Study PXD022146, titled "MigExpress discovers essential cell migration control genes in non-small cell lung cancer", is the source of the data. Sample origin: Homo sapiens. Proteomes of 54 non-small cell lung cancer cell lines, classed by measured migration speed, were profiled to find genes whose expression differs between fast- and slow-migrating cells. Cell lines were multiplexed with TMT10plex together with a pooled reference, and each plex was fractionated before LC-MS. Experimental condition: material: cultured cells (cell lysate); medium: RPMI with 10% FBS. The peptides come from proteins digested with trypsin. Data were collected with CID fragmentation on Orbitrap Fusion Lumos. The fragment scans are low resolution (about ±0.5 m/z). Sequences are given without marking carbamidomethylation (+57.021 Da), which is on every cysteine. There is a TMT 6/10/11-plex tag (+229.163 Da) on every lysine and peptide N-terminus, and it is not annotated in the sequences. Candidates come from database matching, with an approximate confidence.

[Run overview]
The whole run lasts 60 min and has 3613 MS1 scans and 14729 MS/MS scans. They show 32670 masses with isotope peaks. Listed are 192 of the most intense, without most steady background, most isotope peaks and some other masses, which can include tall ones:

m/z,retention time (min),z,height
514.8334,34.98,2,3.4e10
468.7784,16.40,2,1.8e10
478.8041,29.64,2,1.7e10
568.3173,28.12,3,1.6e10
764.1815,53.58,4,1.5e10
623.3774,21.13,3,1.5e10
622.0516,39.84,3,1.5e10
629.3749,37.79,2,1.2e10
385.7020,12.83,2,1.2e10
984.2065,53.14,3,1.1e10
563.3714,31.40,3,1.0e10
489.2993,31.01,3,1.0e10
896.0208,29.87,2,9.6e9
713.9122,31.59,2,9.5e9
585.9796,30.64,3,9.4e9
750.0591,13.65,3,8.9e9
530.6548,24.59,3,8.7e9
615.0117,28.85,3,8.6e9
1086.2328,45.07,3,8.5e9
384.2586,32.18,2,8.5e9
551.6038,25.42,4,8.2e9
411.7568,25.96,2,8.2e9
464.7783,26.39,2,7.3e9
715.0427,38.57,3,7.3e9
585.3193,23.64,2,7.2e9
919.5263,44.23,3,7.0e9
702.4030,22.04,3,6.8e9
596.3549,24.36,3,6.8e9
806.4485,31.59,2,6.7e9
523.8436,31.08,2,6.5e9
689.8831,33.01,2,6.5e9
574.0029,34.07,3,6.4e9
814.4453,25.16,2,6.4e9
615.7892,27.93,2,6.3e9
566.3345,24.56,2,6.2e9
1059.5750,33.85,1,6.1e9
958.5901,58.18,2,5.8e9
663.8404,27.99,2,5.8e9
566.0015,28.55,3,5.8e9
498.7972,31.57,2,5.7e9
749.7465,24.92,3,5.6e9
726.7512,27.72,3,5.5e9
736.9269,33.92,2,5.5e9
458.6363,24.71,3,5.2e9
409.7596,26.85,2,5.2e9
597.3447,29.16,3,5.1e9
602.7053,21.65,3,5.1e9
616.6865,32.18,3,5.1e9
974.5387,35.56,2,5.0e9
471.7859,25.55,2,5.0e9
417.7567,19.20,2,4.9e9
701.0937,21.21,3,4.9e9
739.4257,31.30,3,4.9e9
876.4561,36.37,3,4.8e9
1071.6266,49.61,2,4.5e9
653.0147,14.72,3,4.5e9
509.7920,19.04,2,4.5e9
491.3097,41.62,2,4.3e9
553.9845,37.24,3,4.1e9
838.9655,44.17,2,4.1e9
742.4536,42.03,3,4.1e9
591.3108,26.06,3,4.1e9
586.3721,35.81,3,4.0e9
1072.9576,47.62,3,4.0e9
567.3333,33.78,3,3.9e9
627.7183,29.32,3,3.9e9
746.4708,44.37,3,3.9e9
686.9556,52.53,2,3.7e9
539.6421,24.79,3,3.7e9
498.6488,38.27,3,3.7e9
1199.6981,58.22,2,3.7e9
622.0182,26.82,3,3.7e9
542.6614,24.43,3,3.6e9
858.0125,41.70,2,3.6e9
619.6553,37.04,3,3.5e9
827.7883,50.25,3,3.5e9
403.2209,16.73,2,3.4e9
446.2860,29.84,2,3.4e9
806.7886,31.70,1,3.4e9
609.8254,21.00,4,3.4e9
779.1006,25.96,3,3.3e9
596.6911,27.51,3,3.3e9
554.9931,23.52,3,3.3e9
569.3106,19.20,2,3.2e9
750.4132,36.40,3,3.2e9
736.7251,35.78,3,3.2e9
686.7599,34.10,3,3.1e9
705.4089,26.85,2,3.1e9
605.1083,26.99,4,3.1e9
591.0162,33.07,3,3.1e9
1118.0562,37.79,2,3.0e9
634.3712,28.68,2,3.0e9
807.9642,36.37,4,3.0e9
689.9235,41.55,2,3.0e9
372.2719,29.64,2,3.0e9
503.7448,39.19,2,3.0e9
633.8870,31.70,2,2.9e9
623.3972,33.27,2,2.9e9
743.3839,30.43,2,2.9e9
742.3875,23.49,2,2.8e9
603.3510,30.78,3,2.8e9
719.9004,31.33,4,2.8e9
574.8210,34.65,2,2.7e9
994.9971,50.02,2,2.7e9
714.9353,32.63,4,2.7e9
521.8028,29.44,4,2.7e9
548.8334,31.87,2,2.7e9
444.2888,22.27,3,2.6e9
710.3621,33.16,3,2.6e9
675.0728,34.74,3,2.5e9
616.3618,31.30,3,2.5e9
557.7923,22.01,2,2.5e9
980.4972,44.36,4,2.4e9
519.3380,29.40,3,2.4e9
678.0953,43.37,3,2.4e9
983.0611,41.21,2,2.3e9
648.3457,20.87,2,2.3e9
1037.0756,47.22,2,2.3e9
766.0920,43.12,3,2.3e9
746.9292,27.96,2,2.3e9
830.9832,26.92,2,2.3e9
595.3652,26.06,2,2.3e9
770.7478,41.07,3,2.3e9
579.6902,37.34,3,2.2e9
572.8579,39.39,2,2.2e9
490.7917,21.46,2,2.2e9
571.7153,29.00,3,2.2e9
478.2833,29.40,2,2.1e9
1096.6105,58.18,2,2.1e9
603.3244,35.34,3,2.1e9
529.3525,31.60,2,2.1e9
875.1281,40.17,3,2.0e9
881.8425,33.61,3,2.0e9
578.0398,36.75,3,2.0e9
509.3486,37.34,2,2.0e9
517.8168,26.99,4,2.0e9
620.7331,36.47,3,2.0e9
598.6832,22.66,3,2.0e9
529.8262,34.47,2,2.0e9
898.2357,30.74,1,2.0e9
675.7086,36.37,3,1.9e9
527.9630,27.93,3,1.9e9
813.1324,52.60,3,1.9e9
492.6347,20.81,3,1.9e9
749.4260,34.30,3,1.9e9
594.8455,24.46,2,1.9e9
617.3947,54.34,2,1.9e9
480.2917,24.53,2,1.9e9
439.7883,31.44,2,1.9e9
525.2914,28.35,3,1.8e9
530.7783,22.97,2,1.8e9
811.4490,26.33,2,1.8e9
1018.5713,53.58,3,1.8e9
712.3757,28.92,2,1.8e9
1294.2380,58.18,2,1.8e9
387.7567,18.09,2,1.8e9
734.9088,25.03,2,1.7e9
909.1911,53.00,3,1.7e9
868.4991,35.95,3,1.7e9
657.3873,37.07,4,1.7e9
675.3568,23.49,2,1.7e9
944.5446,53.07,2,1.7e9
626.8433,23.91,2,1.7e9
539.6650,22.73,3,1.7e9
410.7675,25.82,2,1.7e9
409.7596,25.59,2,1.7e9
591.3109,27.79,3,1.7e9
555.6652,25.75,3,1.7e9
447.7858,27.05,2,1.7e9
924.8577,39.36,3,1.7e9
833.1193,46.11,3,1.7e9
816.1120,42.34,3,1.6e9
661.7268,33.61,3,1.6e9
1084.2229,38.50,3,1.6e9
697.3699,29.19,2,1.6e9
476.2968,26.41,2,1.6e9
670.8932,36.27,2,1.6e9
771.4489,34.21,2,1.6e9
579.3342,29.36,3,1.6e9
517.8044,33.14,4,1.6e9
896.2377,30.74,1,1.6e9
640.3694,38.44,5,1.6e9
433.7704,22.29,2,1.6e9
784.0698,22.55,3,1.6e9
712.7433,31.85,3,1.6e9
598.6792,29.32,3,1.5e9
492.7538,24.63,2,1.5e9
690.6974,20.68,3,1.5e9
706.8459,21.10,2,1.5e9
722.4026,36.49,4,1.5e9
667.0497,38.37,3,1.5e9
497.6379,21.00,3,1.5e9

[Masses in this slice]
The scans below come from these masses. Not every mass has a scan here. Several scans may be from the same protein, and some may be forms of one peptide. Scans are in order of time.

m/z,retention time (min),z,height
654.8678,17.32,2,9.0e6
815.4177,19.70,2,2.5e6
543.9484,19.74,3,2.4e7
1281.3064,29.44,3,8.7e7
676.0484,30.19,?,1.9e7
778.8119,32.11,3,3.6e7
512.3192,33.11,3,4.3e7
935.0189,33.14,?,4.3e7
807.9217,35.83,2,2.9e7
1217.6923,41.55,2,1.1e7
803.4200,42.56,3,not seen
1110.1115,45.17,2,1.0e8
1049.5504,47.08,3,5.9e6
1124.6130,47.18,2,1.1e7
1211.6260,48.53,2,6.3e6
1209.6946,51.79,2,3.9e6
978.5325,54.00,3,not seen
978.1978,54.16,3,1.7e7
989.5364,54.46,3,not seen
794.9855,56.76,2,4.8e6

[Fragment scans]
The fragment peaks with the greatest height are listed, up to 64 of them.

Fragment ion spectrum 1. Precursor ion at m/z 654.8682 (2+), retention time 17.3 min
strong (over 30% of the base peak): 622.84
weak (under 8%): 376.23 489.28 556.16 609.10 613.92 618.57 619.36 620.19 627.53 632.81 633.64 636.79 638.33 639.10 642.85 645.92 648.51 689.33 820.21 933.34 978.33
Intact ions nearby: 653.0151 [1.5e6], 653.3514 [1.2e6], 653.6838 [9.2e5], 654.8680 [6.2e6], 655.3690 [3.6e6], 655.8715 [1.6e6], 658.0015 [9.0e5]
Peak identities: 376.23 y1 | 489.28 y2 | 620.19 b4 | 645.92 parent-18^2 | 689.33 y4 | 933.34 b7
Peptide matches:
1. AM[Oxidation]GDAEIK - 0.90
From: Coatomer subunit beta' (COPB2, P35606)

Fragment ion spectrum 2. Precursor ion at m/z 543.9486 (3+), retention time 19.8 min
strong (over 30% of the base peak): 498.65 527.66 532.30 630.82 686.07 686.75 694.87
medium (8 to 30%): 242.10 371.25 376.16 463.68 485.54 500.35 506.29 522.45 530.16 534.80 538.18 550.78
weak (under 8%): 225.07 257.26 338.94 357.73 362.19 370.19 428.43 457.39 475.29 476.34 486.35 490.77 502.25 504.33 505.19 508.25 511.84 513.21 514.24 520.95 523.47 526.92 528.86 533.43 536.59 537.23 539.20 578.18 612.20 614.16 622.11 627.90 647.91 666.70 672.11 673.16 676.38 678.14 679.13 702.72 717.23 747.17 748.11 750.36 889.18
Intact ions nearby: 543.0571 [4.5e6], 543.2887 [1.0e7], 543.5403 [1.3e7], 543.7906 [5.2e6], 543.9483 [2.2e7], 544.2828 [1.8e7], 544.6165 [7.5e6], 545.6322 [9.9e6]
Peak identities: 376.16 y1 | 527.66 b8^2 | 538.18 parent-18^3 | 676.38 b4 | 750.36 y5
Peptide matches:
1. VEAM[Oxidation]GM[Oxidation]SSEAK - 0.85
From: Titin (TTN, Q8WZ42)

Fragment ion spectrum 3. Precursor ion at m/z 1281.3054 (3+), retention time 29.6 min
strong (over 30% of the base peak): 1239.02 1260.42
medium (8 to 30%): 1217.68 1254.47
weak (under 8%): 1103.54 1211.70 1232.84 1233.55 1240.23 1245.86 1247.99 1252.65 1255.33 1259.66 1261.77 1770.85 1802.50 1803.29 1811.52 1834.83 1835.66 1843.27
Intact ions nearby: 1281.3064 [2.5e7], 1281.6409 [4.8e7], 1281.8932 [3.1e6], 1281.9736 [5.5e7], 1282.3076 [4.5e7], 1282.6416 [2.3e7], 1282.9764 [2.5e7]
Peak identities: -
Peptide matches: none found

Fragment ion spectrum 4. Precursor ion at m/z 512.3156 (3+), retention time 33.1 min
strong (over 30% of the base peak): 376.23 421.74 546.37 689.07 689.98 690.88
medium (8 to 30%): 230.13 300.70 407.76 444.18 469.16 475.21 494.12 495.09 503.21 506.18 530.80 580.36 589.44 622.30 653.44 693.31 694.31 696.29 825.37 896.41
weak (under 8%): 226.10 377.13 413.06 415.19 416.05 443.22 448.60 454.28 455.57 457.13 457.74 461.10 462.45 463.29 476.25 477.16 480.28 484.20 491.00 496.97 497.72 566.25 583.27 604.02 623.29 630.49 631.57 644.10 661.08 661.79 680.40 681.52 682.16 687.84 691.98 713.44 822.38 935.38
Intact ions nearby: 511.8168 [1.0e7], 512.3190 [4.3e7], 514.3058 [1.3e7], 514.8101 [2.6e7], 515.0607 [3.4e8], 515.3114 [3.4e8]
Peak identities: 300.70 b3^2 | 376.23 y1 | 377.13 y1 13C | 421.74 b5^2 | 444.18 b2 | 475.21 y2 | 476.25 y2 13C | 506.18 parent-18^3 | 530.80 b7^2 | 546.37 y7^2 | 580.36 b8^2 | 583.27 b3-17 | 622.30 y3 | 623.29 y3 13C | 693.31 y4 | 694.31 y4 13C | 696.29 b4-17 | 713.44 b4 | 822.38 y5 | 825.37 b5-17 | 896.41 b6-17
Peptide matches:
1. VDRLEAFVK - 0.90
From: Breast carcinoma-amplified sequence 4 (BCAS4, Q8TDM0)

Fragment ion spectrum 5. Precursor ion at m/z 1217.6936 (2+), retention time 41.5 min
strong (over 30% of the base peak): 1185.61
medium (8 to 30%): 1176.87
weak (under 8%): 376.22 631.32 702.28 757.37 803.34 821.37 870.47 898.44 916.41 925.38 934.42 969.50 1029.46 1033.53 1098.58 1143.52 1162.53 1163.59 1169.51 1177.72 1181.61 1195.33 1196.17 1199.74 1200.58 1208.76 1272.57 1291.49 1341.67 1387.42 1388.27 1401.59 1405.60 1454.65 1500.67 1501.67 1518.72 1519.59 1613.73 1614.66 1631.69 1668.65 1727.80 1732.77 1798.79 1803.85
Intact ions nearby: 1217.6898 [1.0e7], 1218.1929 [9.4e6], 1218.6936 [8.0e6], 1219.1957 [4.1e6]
Peak identities: 376.22 y1 | 702.28 b5 | 821.37 y5 | 898.44 b7-18 | 934.42 y6 | 1029.46 b8 | 1033.53 y7 | 1143.52 b9 | 1162.53 y8 | 1163.59 y8 13C | 1272.57 b10 | 1401.59 b11 | 1405.60 y10 | 1518.72 y11 | 1519.59 y11 13C | 1613.73 b13 | 1614.66 b13 13C | 1727.80 b14 | 1732.77 y13 | 1798.79 b15
Peptide matches:
1. SLSNATIINEEVLNAM[Oxidation]LK - 0.99
From: Signal recognition particle subunit SRP54 (SRP54, P61011)

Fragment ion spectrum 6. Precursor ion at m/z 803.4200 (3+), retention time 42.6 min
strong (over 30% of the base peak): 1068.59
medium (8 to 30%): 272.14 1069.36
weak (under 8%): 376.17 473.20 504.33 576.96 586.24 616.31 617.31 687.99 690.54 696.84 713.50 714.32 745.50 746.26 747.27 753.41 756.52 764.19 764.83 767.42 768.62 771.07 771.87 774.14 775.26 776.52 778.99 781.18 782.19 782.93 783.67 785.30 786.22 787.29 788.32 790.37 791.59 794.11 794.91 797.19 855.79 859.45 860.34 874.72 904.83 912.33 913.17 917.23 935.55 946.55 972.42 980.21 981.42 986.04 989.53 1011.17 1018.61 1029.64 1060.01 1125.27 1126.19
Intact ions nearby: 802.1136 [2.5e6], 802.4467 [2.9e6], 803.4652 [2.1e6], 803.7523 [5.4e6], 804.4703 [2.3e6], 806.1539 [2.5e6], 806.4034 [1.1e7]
Peak identities: -
Peptide matches: no confident match

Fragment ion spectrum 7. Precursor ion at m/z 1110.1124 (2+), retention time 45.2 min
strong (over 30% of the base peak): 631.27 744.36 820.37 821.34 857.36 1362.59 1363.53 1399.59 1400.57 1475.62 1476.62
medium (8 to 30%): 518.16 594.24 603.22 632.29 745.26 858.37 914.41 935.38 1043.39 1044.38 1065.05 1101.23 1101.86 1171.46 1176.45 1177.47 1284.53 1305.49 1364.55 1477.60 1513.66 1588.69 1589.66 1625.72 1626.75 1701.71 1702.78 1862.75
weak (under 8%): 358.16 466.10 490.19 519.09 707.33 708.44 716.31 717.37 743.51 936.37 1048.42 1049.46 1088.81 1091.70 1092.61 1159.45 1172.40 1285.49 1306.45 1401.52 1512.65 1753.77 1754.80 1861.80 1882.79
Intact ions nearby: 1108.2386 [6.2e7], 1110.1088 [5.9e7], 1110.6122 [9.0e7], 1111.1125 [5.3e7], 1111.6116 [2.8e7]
Peak identities: 358.16 b1 | 466.10 y3 | 490.19 a2 | 518.16 b2 | 519.09 b2 13C | 594.24 y4 | 603.22 a3 | 631.27 b3 | 632.29 b3 13C | 707.33 y5 | 716.31 a4 | 744.36 b4 | 745.26 b4 13C | 820.37 y6 | 821.34 y6 13C | 857.36 b5 | 858.37 b5 13C | 914.41 b6 | 935.38 y7 | 936.37 y7 13C | 1043.39 b7 | 1044.38 b7 13C | 1048.42 y8 | 1049.46 y8 13C | 1101.23 parent-18^2 | 1159.45 y9-17 | 1171.46 b8 | 1172.40 b8 13C | 1176.45 y9 | 1284.53 b9 | 1285.49 b9 13C | 1305.49 y10 | 1306.45 y10 13C | 1362.59 y11 | 1363.53 y11 13C | 1399.59 b10 | 1400.57 b10 13C | 1475.62 y12 | 1476.62 y12 13C | 1512.65 b11 | 1588.69 y13 | 1589.66 y13 13C | 1625.72 b12 | 1626.75 b12 13C | 1701.71 y14 | 1702.78 y14 13C | 1753.77 b13 | 1754.80 b13 13C | 1861.80 y15
Peptide matches:
1. QCLILGEQIDLLQQYR - 0.99
From: Structural maintenance of chromosomes flexible hinge domain-containing protein 1 (SMCHD1, A6NHR9)

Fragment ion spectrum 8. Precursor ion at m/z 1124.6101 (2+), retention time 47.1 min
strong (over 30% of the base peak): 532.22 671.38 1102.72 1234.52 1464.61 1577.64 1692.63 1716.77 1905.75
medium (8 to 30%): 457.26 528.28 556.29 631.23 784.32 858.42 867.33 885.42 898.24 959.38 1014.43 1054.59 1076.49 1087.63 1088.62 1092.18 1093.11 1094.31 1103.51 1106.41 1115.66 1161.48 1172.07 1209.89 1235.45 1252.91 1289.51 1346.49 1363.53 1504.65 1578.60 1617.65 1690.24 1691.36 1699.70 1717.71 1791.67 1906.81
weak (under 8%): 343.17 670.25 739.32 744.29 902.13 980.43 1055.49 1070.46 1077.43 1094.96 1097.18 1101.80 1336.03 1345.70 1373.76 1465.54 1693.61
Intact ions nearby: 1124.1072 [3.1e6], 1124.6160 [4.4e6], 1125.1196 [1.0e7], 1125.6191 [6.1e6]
Peak identities: 343.17 b1 | 457.26 b2 | 528.28 a3 | 532.22 y4 | 556.29 b3 | 631.23 y5 | 671.38 b4 | 744.29 y6 | 784.32 b5 | 858.42 y7 | 867.33 b6-18 | 885.42 b6 | 959.38 y8 | 1014.43 b7 | 1070.46 y9-17 | 1087.63 y9 | 1115.66 parent-18^2 | 1161.48 b8 | 1234.52 y10 | 1235.45 y10 13C | 1289.51 b9 | 1345.70 y11-18 | 1346.49 y11-17 | 1363.53 y11 | 1373.76 b10-17 | 1464.61 y12 | 1465.54 y12 13C | 1504.65 b11 | 1577.64 y13 | 1578.60 y13 13C | 1617.65 b12 | 1692.63 y14 | 1693.61 y14 13C | 1699.70 b13-17 | 1716.77 b13 | 1717.71 b13 13C | 1791.67 y15 | 1905.75 y16 | 1906.81 y16 13C
Peptide matches:
1. LNVDLTEFQTNLVPYPR - 0.90
From: Tubulin alpha-1A chain (TUBA1A, Q71U36) (or a close relative)

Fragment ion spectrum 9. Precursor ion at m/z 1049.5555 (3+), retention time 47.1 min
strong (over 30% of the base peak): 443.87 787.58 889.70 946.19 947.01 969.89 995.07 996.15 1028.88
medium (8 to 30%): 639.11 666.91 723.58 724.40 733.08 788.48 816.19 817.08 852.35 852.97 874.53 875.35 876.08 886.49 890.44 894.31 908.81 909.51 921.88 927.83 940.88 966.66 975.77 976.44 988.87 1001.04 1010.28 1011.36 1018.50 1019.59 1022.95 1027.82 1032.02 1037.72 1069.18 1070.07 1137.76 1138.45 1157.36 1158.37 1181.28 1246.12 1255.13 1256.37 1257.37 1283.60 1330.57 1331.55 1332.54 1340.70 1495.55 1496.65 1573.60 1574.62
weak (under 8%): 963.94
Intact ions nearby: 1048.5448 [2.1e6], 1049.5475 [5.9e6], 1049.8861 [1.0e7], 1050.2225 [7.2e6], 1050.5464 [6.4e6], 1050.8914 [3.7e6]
Peak identities: 443.87 b4^2 | 639.11 y8 | 666.91 b8^2 | 723.58 b9^2 | 787.58 y16^2 or b10^2 | 816.19 b11^2 | 886.49 b4 | 889.70 b12^2 | 946.19 b13^2 | 975.77 b24^3 | 1010.28 y11 | 1011.36 y11 13C | 1069.18 b15^2 | 1137.76 b16^2 | 1157.36 y12 | 1158.37 y12 13C | 1181.28 b17^2 | 1255.13 b18^2 | 1283.60 b19^2 | 1340.70 b21^2 | 1573.60 y16 | 1574.62 y16 13C
Peptide matches:
1. KLADQCTGLQGFLVFHSFGGGTGSGF - 0.90
From: Tubulin alpha-1A chain (TUBA1A, Q71U36) (or a close relative)

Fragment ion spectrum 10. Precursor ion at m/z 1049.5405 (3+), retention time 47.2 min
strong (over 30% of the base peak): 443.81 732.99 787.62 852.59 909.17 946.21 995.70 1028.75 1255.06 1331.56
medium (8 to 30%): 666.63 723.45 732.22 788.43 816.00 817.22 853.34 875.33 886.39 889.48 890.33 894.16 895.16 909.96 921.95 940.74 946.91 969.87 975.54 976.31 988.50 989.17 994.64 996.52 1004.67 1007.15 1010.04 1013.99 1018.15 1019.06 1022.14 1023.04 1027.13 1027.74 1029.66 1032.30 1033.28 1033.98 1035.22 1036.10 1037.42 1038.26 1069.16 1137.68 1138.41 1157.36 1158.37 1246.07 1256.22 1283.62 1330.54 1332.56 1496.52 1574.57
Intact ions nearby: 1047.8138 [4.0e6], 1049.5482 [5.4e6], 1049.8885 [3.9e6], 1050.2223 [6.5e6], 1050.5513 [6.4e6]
Same precursor as scan 9 and at about the same time. Recurring here: that scan's b11^2, b12^2, b13^2, b15^2, b16^2, b18^2, b19^2 and y12.
Peak identities: 443.81 b4^2 | 723.45 b9^2 | 787.62 y16^2 or b10^2 | 816.00 b11^2 | 886.39 b4 | 889.48 b12^2 | 946.21 b13^2 | 995.70 b14^2 | 1069.16 b15^2 | 1137.68 b16^2 | 1157.36 y12 | 1158.37 y12 13C | 1255.06 b18^2 | 1283.62 b19^2 | 1331.56 b21-18^2 or b21-17^2
Peptide matches:
1. KLADQCTGLQGFLVFHSFGGGTGSGF - 0.90
From: Tubulin alpha-1A chain (TUBA1A, Q71U36) (or a close relative)

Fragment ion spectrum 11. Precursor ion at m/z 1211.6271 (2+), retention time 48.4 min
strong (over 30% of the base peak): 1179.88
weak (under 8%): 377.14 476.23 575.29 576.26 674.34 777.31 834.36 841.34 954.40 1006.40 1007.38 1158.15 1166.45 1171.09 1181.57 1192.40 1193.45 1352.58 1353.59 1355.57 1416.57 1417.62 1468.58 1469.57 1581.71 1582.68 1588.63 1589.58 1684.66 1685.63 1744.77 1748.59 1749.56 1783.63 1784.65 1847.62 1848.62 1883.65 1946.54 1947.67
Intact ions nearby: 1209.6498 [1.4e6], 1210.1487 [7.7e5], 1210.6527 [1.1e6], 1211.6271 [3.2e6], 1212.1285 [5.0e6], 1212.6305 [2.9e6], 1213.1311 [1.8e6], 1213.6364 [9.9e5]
Peak identities: 377.14 b1 | 476.23 b2 | 575.29 b3 | 576.26 b3 13C | 674.34 b4 | 834.36 b5 | 841.34 y7 | 954.40 y8 | 1006.40 b7 | 1007.38 b7 13C | 1355.57 b10 | 1416.57 y12 | 1417.62 y12 13C | 1468.58 b11 | 1469.57 b11 13C | 1581.71 b12 | 1582.68 b12 13C | 1744.77 b13 | 1748.59 y15 | 1749.56 y15 13C | 1847.62 y16 | 1848.62 y16 13C
Peptide matches:
1. FVVVCGDGEYIIYTAM[Oxidation]ALR - 0.99
From: Coatomer subunit beta' (COPB2, P35606)

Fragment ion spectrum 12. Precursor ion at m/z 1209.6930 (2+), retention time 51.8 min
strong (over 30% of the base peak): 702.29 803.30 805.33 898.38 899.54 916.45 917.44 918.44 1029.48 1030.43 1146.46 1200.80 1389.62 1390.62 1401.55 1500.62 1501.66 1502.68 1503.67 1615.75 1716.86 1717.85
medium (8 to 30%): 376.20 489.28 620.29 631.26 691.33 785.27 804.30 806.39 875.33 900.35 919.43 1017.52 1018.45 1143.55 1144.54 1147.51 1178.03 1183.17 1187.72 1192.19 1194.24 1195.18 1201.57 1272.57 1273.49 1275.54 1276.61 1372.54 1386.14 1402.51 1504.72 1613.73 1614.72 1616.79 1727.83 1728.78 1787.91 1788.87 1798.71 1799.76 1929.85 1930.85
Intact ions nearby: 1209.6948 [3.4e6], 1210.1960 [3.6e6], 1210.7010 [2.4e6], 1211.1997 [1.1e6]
Against scan 5, the neutral mass is about 16.00 Da lighter. The peaks in common include scan 5's b8, b9, b10, b11, b13, b14, b15 and y1. Moved by the same mass: that scan's y5 to 805.33, y6 to 918.44, y7 to 1017.52, y8 to 1146.46, y10 to 1389.62.
Peak identities: 376.20 y1 | 489.28 y2 or a3 | 620.29 y3 | 631.26 b4 | 691.33 y4 | 702.29 b5 | 785.27 b6-18 | 803.30 b6 | 804.30 b6 13C | 805.33 y5 | 806.39 y5 13C | 898.38 b7-18 | 916.45 b7 | 917.44 b7 13C | 918.44 y6 | 919.43 y6 13C | 1017.52 y7 | 1018.45 y7 13C | 1029.48 b8 | 1030.43 b8 13C | 1143.55 b9 | 1144.54 b9 13C | 1146.46 y8 | 1147.51 y8 13C | 1200.80 parent-18^2 | 1272.57 b10 | 1273.49 b10 13C | 1275.54 y9 | 1276.61 y9 13C | 1372.54 y10-17 | 1389.62 y10 | 1390.62 y10 13C | 1401.55 b11 | 1402.51 b11 13C | 1500.62 b12 | 1501.66 b12 13C | 1502.68 y11 | 1503.67 y11 13C | 1613.73 b13 | 1614.72 b13 13C | 1615.75 y12 | 1616.79 y12 13C | 1716.86 y13 | 1717.85 y13 13C | 1727.83 b14 | 1787.91 y14 | 1788.87 y14 13C | 1798.71 b15 | 1799.76 b15 13C | 1929.85 b16 | 1930.85 b16 13C
Peptide matches:
1. SLSNATIINEEVLNAMLK - 0.99
From: Signal recognition particle subunit SRP54 (SRP54, P61011)

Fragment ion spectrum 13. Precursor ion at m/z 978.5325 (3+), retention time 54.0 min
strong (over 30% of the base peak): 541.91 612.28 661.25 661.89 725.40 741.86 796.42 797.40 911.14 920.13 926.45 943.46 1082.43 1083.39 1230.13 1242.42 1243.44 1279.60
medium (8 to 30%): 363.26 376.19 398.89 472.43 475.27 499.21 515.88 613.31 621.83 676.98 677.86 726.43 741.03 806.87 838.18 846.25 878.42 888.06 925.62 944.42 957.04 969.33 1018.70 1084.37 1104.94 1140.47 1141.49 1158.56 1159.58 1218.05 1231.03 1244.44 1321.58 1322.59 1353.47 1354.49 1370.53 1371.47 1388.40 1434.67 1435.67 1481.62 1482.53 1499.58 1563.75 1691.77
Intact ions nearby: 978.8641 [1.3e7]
Peak identities: -
Peptide matches: no confident match

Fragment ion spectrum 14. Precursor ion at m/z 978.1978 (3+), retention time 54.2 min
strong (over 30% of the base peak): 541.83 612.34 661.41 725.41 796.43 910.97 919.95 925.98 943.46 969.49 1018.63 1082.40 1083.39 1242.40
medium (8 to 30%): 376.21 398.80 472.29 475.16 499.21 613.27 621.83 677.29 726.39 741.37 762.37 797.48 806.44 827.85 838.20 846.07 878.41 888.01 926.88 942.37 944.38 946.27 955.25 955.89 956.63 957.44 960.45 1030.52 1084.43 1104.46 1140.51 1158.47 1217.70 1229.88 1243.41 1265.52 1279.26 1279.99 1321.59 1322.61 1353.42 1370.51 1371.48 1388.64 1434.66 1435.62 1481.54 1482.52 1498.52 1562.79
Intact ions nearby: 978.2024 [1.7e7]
Peak identities: 376.21 y1 | 475.16 y2 | 499.21 b3 | 541.83 y7^2 | 612.34 y3 or b4 | 621.83 y8^2 | 661.41 b10^2 | 725.41 b5 | 726.39 b5 13C | 741.37 y4 | 796.43 b6 | 797.48 b6 13C | 806.44 y11^2 | 846.07 b13^2 | 888.01 y12^2 | 925.98 b14^2 | 943.46 b7 | 944.38 b7 13C | 1030.52 b8 | 1082.40 y7 | 1083.39 y7 13C | 1104.46 y16^2 | 1140.51 b9-18 | 1158.47 b9 | 1217.70 y18^2 | 1242.40 y8 | 1243.41 y8 13C | 1279.26 b20^2 | 1321.59 b10 | 1322.61 b10 13C | 1370.51 y9 | 1371.48 y9 13C | 1434.66 b11 | 1435.62 b11 13C | 1498.52 y10 | 1562.79 b12
Peptide matches:
1. GLVLIAFSQYLQQCPFD[Dehydrated]EHVK - 0.80
2. GLVLIAFSQYLQQCPFDE[Dehydrated]HVK - 0.05
Positional isomers that this scan does not fully resolve.
From: Albumin (ALB, P02769, Bos taurus), a common contaminant

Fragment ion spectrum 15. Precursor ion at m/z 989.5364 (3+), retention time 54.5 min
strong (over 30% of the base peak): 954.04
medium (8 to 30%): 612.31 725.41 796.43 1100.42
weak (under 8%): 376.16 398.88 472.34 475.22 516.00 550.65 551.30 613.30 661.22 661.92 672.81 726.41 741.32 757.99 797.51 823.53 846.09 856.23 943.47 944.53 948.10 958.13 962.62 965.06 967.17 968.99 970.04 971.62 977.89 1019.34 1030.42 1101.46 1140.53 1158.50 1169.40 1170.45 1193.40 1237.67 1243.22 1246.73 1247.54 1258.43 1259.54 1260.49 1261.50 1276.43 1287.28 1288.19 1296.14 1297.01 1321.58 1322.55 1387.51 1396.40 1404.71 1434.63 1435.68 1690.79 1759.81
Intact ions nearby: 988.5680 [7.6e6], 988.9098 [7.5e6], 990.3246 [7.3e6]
Peak identities: 376.16 y1 | 475.22 y2 | 612.31 y3 or b4 | 725.41 b5 | 726.41 b5 13C | 741.32 y4 | 796.43 b6 | 797.51 b6 13C | 943.47 b7 | 944.53 b7 13C | 968.99 y13^2 | 1140.53 b9-18 | 1158.50 b9 | 1246.73 b19^2 | 1258.43 y8-18 | 1276.43 y8 | 1296.14 b20^2 | 1321.58 b10 | 1322.55 b10 13C | 1387.51 y9-17 | 1404.71 y9 | 1690.79 b13
Peptide matches:
1. GLVLIAFSQYLQQCP[Oxidation]FDEHVK - 0.60
2. GLVLIAFSQYLQQCPFDEH[Oxidation]VK - 0.05
Positional isomers that this scan does not fully resolve.
From: Albumin (ALB, P02769, Bos taurus), a common contaminant, if the peptide is right

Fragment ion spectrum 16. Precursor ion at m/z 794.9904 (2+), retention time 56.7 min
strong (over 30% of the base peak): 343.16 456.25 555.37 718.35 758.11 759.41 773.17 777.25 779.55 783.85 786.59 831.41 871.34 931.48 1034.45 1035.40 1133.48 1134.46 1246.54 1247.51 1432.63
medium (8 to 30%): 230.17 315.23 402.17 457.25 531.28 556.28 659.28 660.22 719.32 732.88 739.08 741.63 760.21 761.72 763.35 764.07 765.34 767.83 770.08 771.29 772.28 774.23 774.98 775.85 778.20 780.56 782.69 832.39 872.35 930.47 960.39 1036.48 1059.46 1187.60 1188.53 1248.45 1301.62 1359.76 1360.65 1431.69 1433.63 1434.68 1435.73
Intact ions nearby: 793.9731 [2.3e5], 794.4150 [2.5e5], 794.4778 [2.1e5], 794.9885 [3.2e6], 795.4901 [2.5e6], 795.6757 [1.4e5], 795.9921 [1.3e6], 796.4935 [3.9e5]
Peak identities: 315.23 a1 | 343.16 b1 | 402.17 y3 | 456.25 b2 | 457.25 b2 13C | 531.28 y4 | 555.37 b3 | 556.28 b3 13C | 659.28 y5 | 660.22 y5 13C | 718.35 b4 | 758.11 y6 | 831.41 b5 | 832.39 b5 13C | 871.34 y7 | 872.35 y7 13C | 930.47 b6 | 1034.45 y8 | 1133.48 y9 | 1187.60 b8 | 1246.54 y10
Peptide matches:
1. ILVYLVQEINR - 0.99
From: V-type proton ATPase 116 kDa subunit a 2 (ATP6V0A2, Q9Y487)

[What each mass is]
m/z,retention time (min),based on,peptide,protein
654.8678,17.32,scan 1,AM[Oxidation]GDAEIK,COPB2
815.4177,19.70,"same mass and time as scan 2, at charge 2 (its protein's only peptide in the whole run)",VEAM[Oxidation]GM[Oxidation]SSEAK,TTN (rests on one peptide)
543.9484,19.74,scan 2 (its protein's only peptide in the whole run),VEAM[Oxidation]GM[Oxidation]SSEAK,TTN (rests on one peptide)
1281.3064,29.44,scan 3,unassigned,-
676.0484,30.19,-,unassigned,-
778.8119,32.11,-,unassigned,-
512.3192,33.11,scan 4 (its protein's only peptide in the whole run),VDRLEAFVK,BCAS4 (rests on one peptide)
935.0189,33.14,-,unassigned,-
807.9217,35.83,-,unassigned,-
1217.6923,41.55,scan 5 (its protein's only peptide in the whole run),SLSNATIINEEVLNAM[Oxidation]LK,SRP54 (rests on one peptide)
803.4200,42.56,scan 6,unassigned,-
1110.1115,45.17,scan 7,QCLILGEQIDLLQQYR,SMCHD1
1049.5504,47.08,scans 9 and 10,KLADQCTGLQGFLVFHSFGGGTGSGF,TUBA1A (or a close relative)
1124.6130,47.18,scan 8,LNVDLTEFQTNLVPYPR,TUBA1A (or a close relative)
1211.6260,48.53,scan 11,FVVVCGDGEYIIYTAM[Oxidation]ALR,COPB2
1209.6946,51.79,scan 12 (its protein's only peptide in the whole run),SLSNATIINEEVLNAMLK,SRP54 (rests on one peptide)
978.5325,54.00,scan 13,unassigned,-
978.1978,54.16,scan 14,GLVLIAFSQYLQQCPFD[Dehydrated]EHVK (site uncertain),"ALB of Bos taurus, a contaminant"
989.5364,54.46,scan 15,GLVLIAFSQYLQQCP[Oxidation]FDEHVK (uncertain),"ALB of Bos taurus, a contaminant, if the peptide is right"
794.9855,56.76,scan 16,ILVYLVQEINR,ATP6V0A2

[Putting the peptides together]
- Scans 1 and 11: 2 peptides of Coatomer subunit beta' (COPB2, P35606). These scans cover residues 329-336 and 366-384 of its 906 residues.
- Scans 8, 9 and 10: 2 peptides of Tubulin alpha-1A chain (TUBA1A, Q71U36). These scans cover residues 124-149 and 248-264 of its 451 residues. Each could also come from a close relative.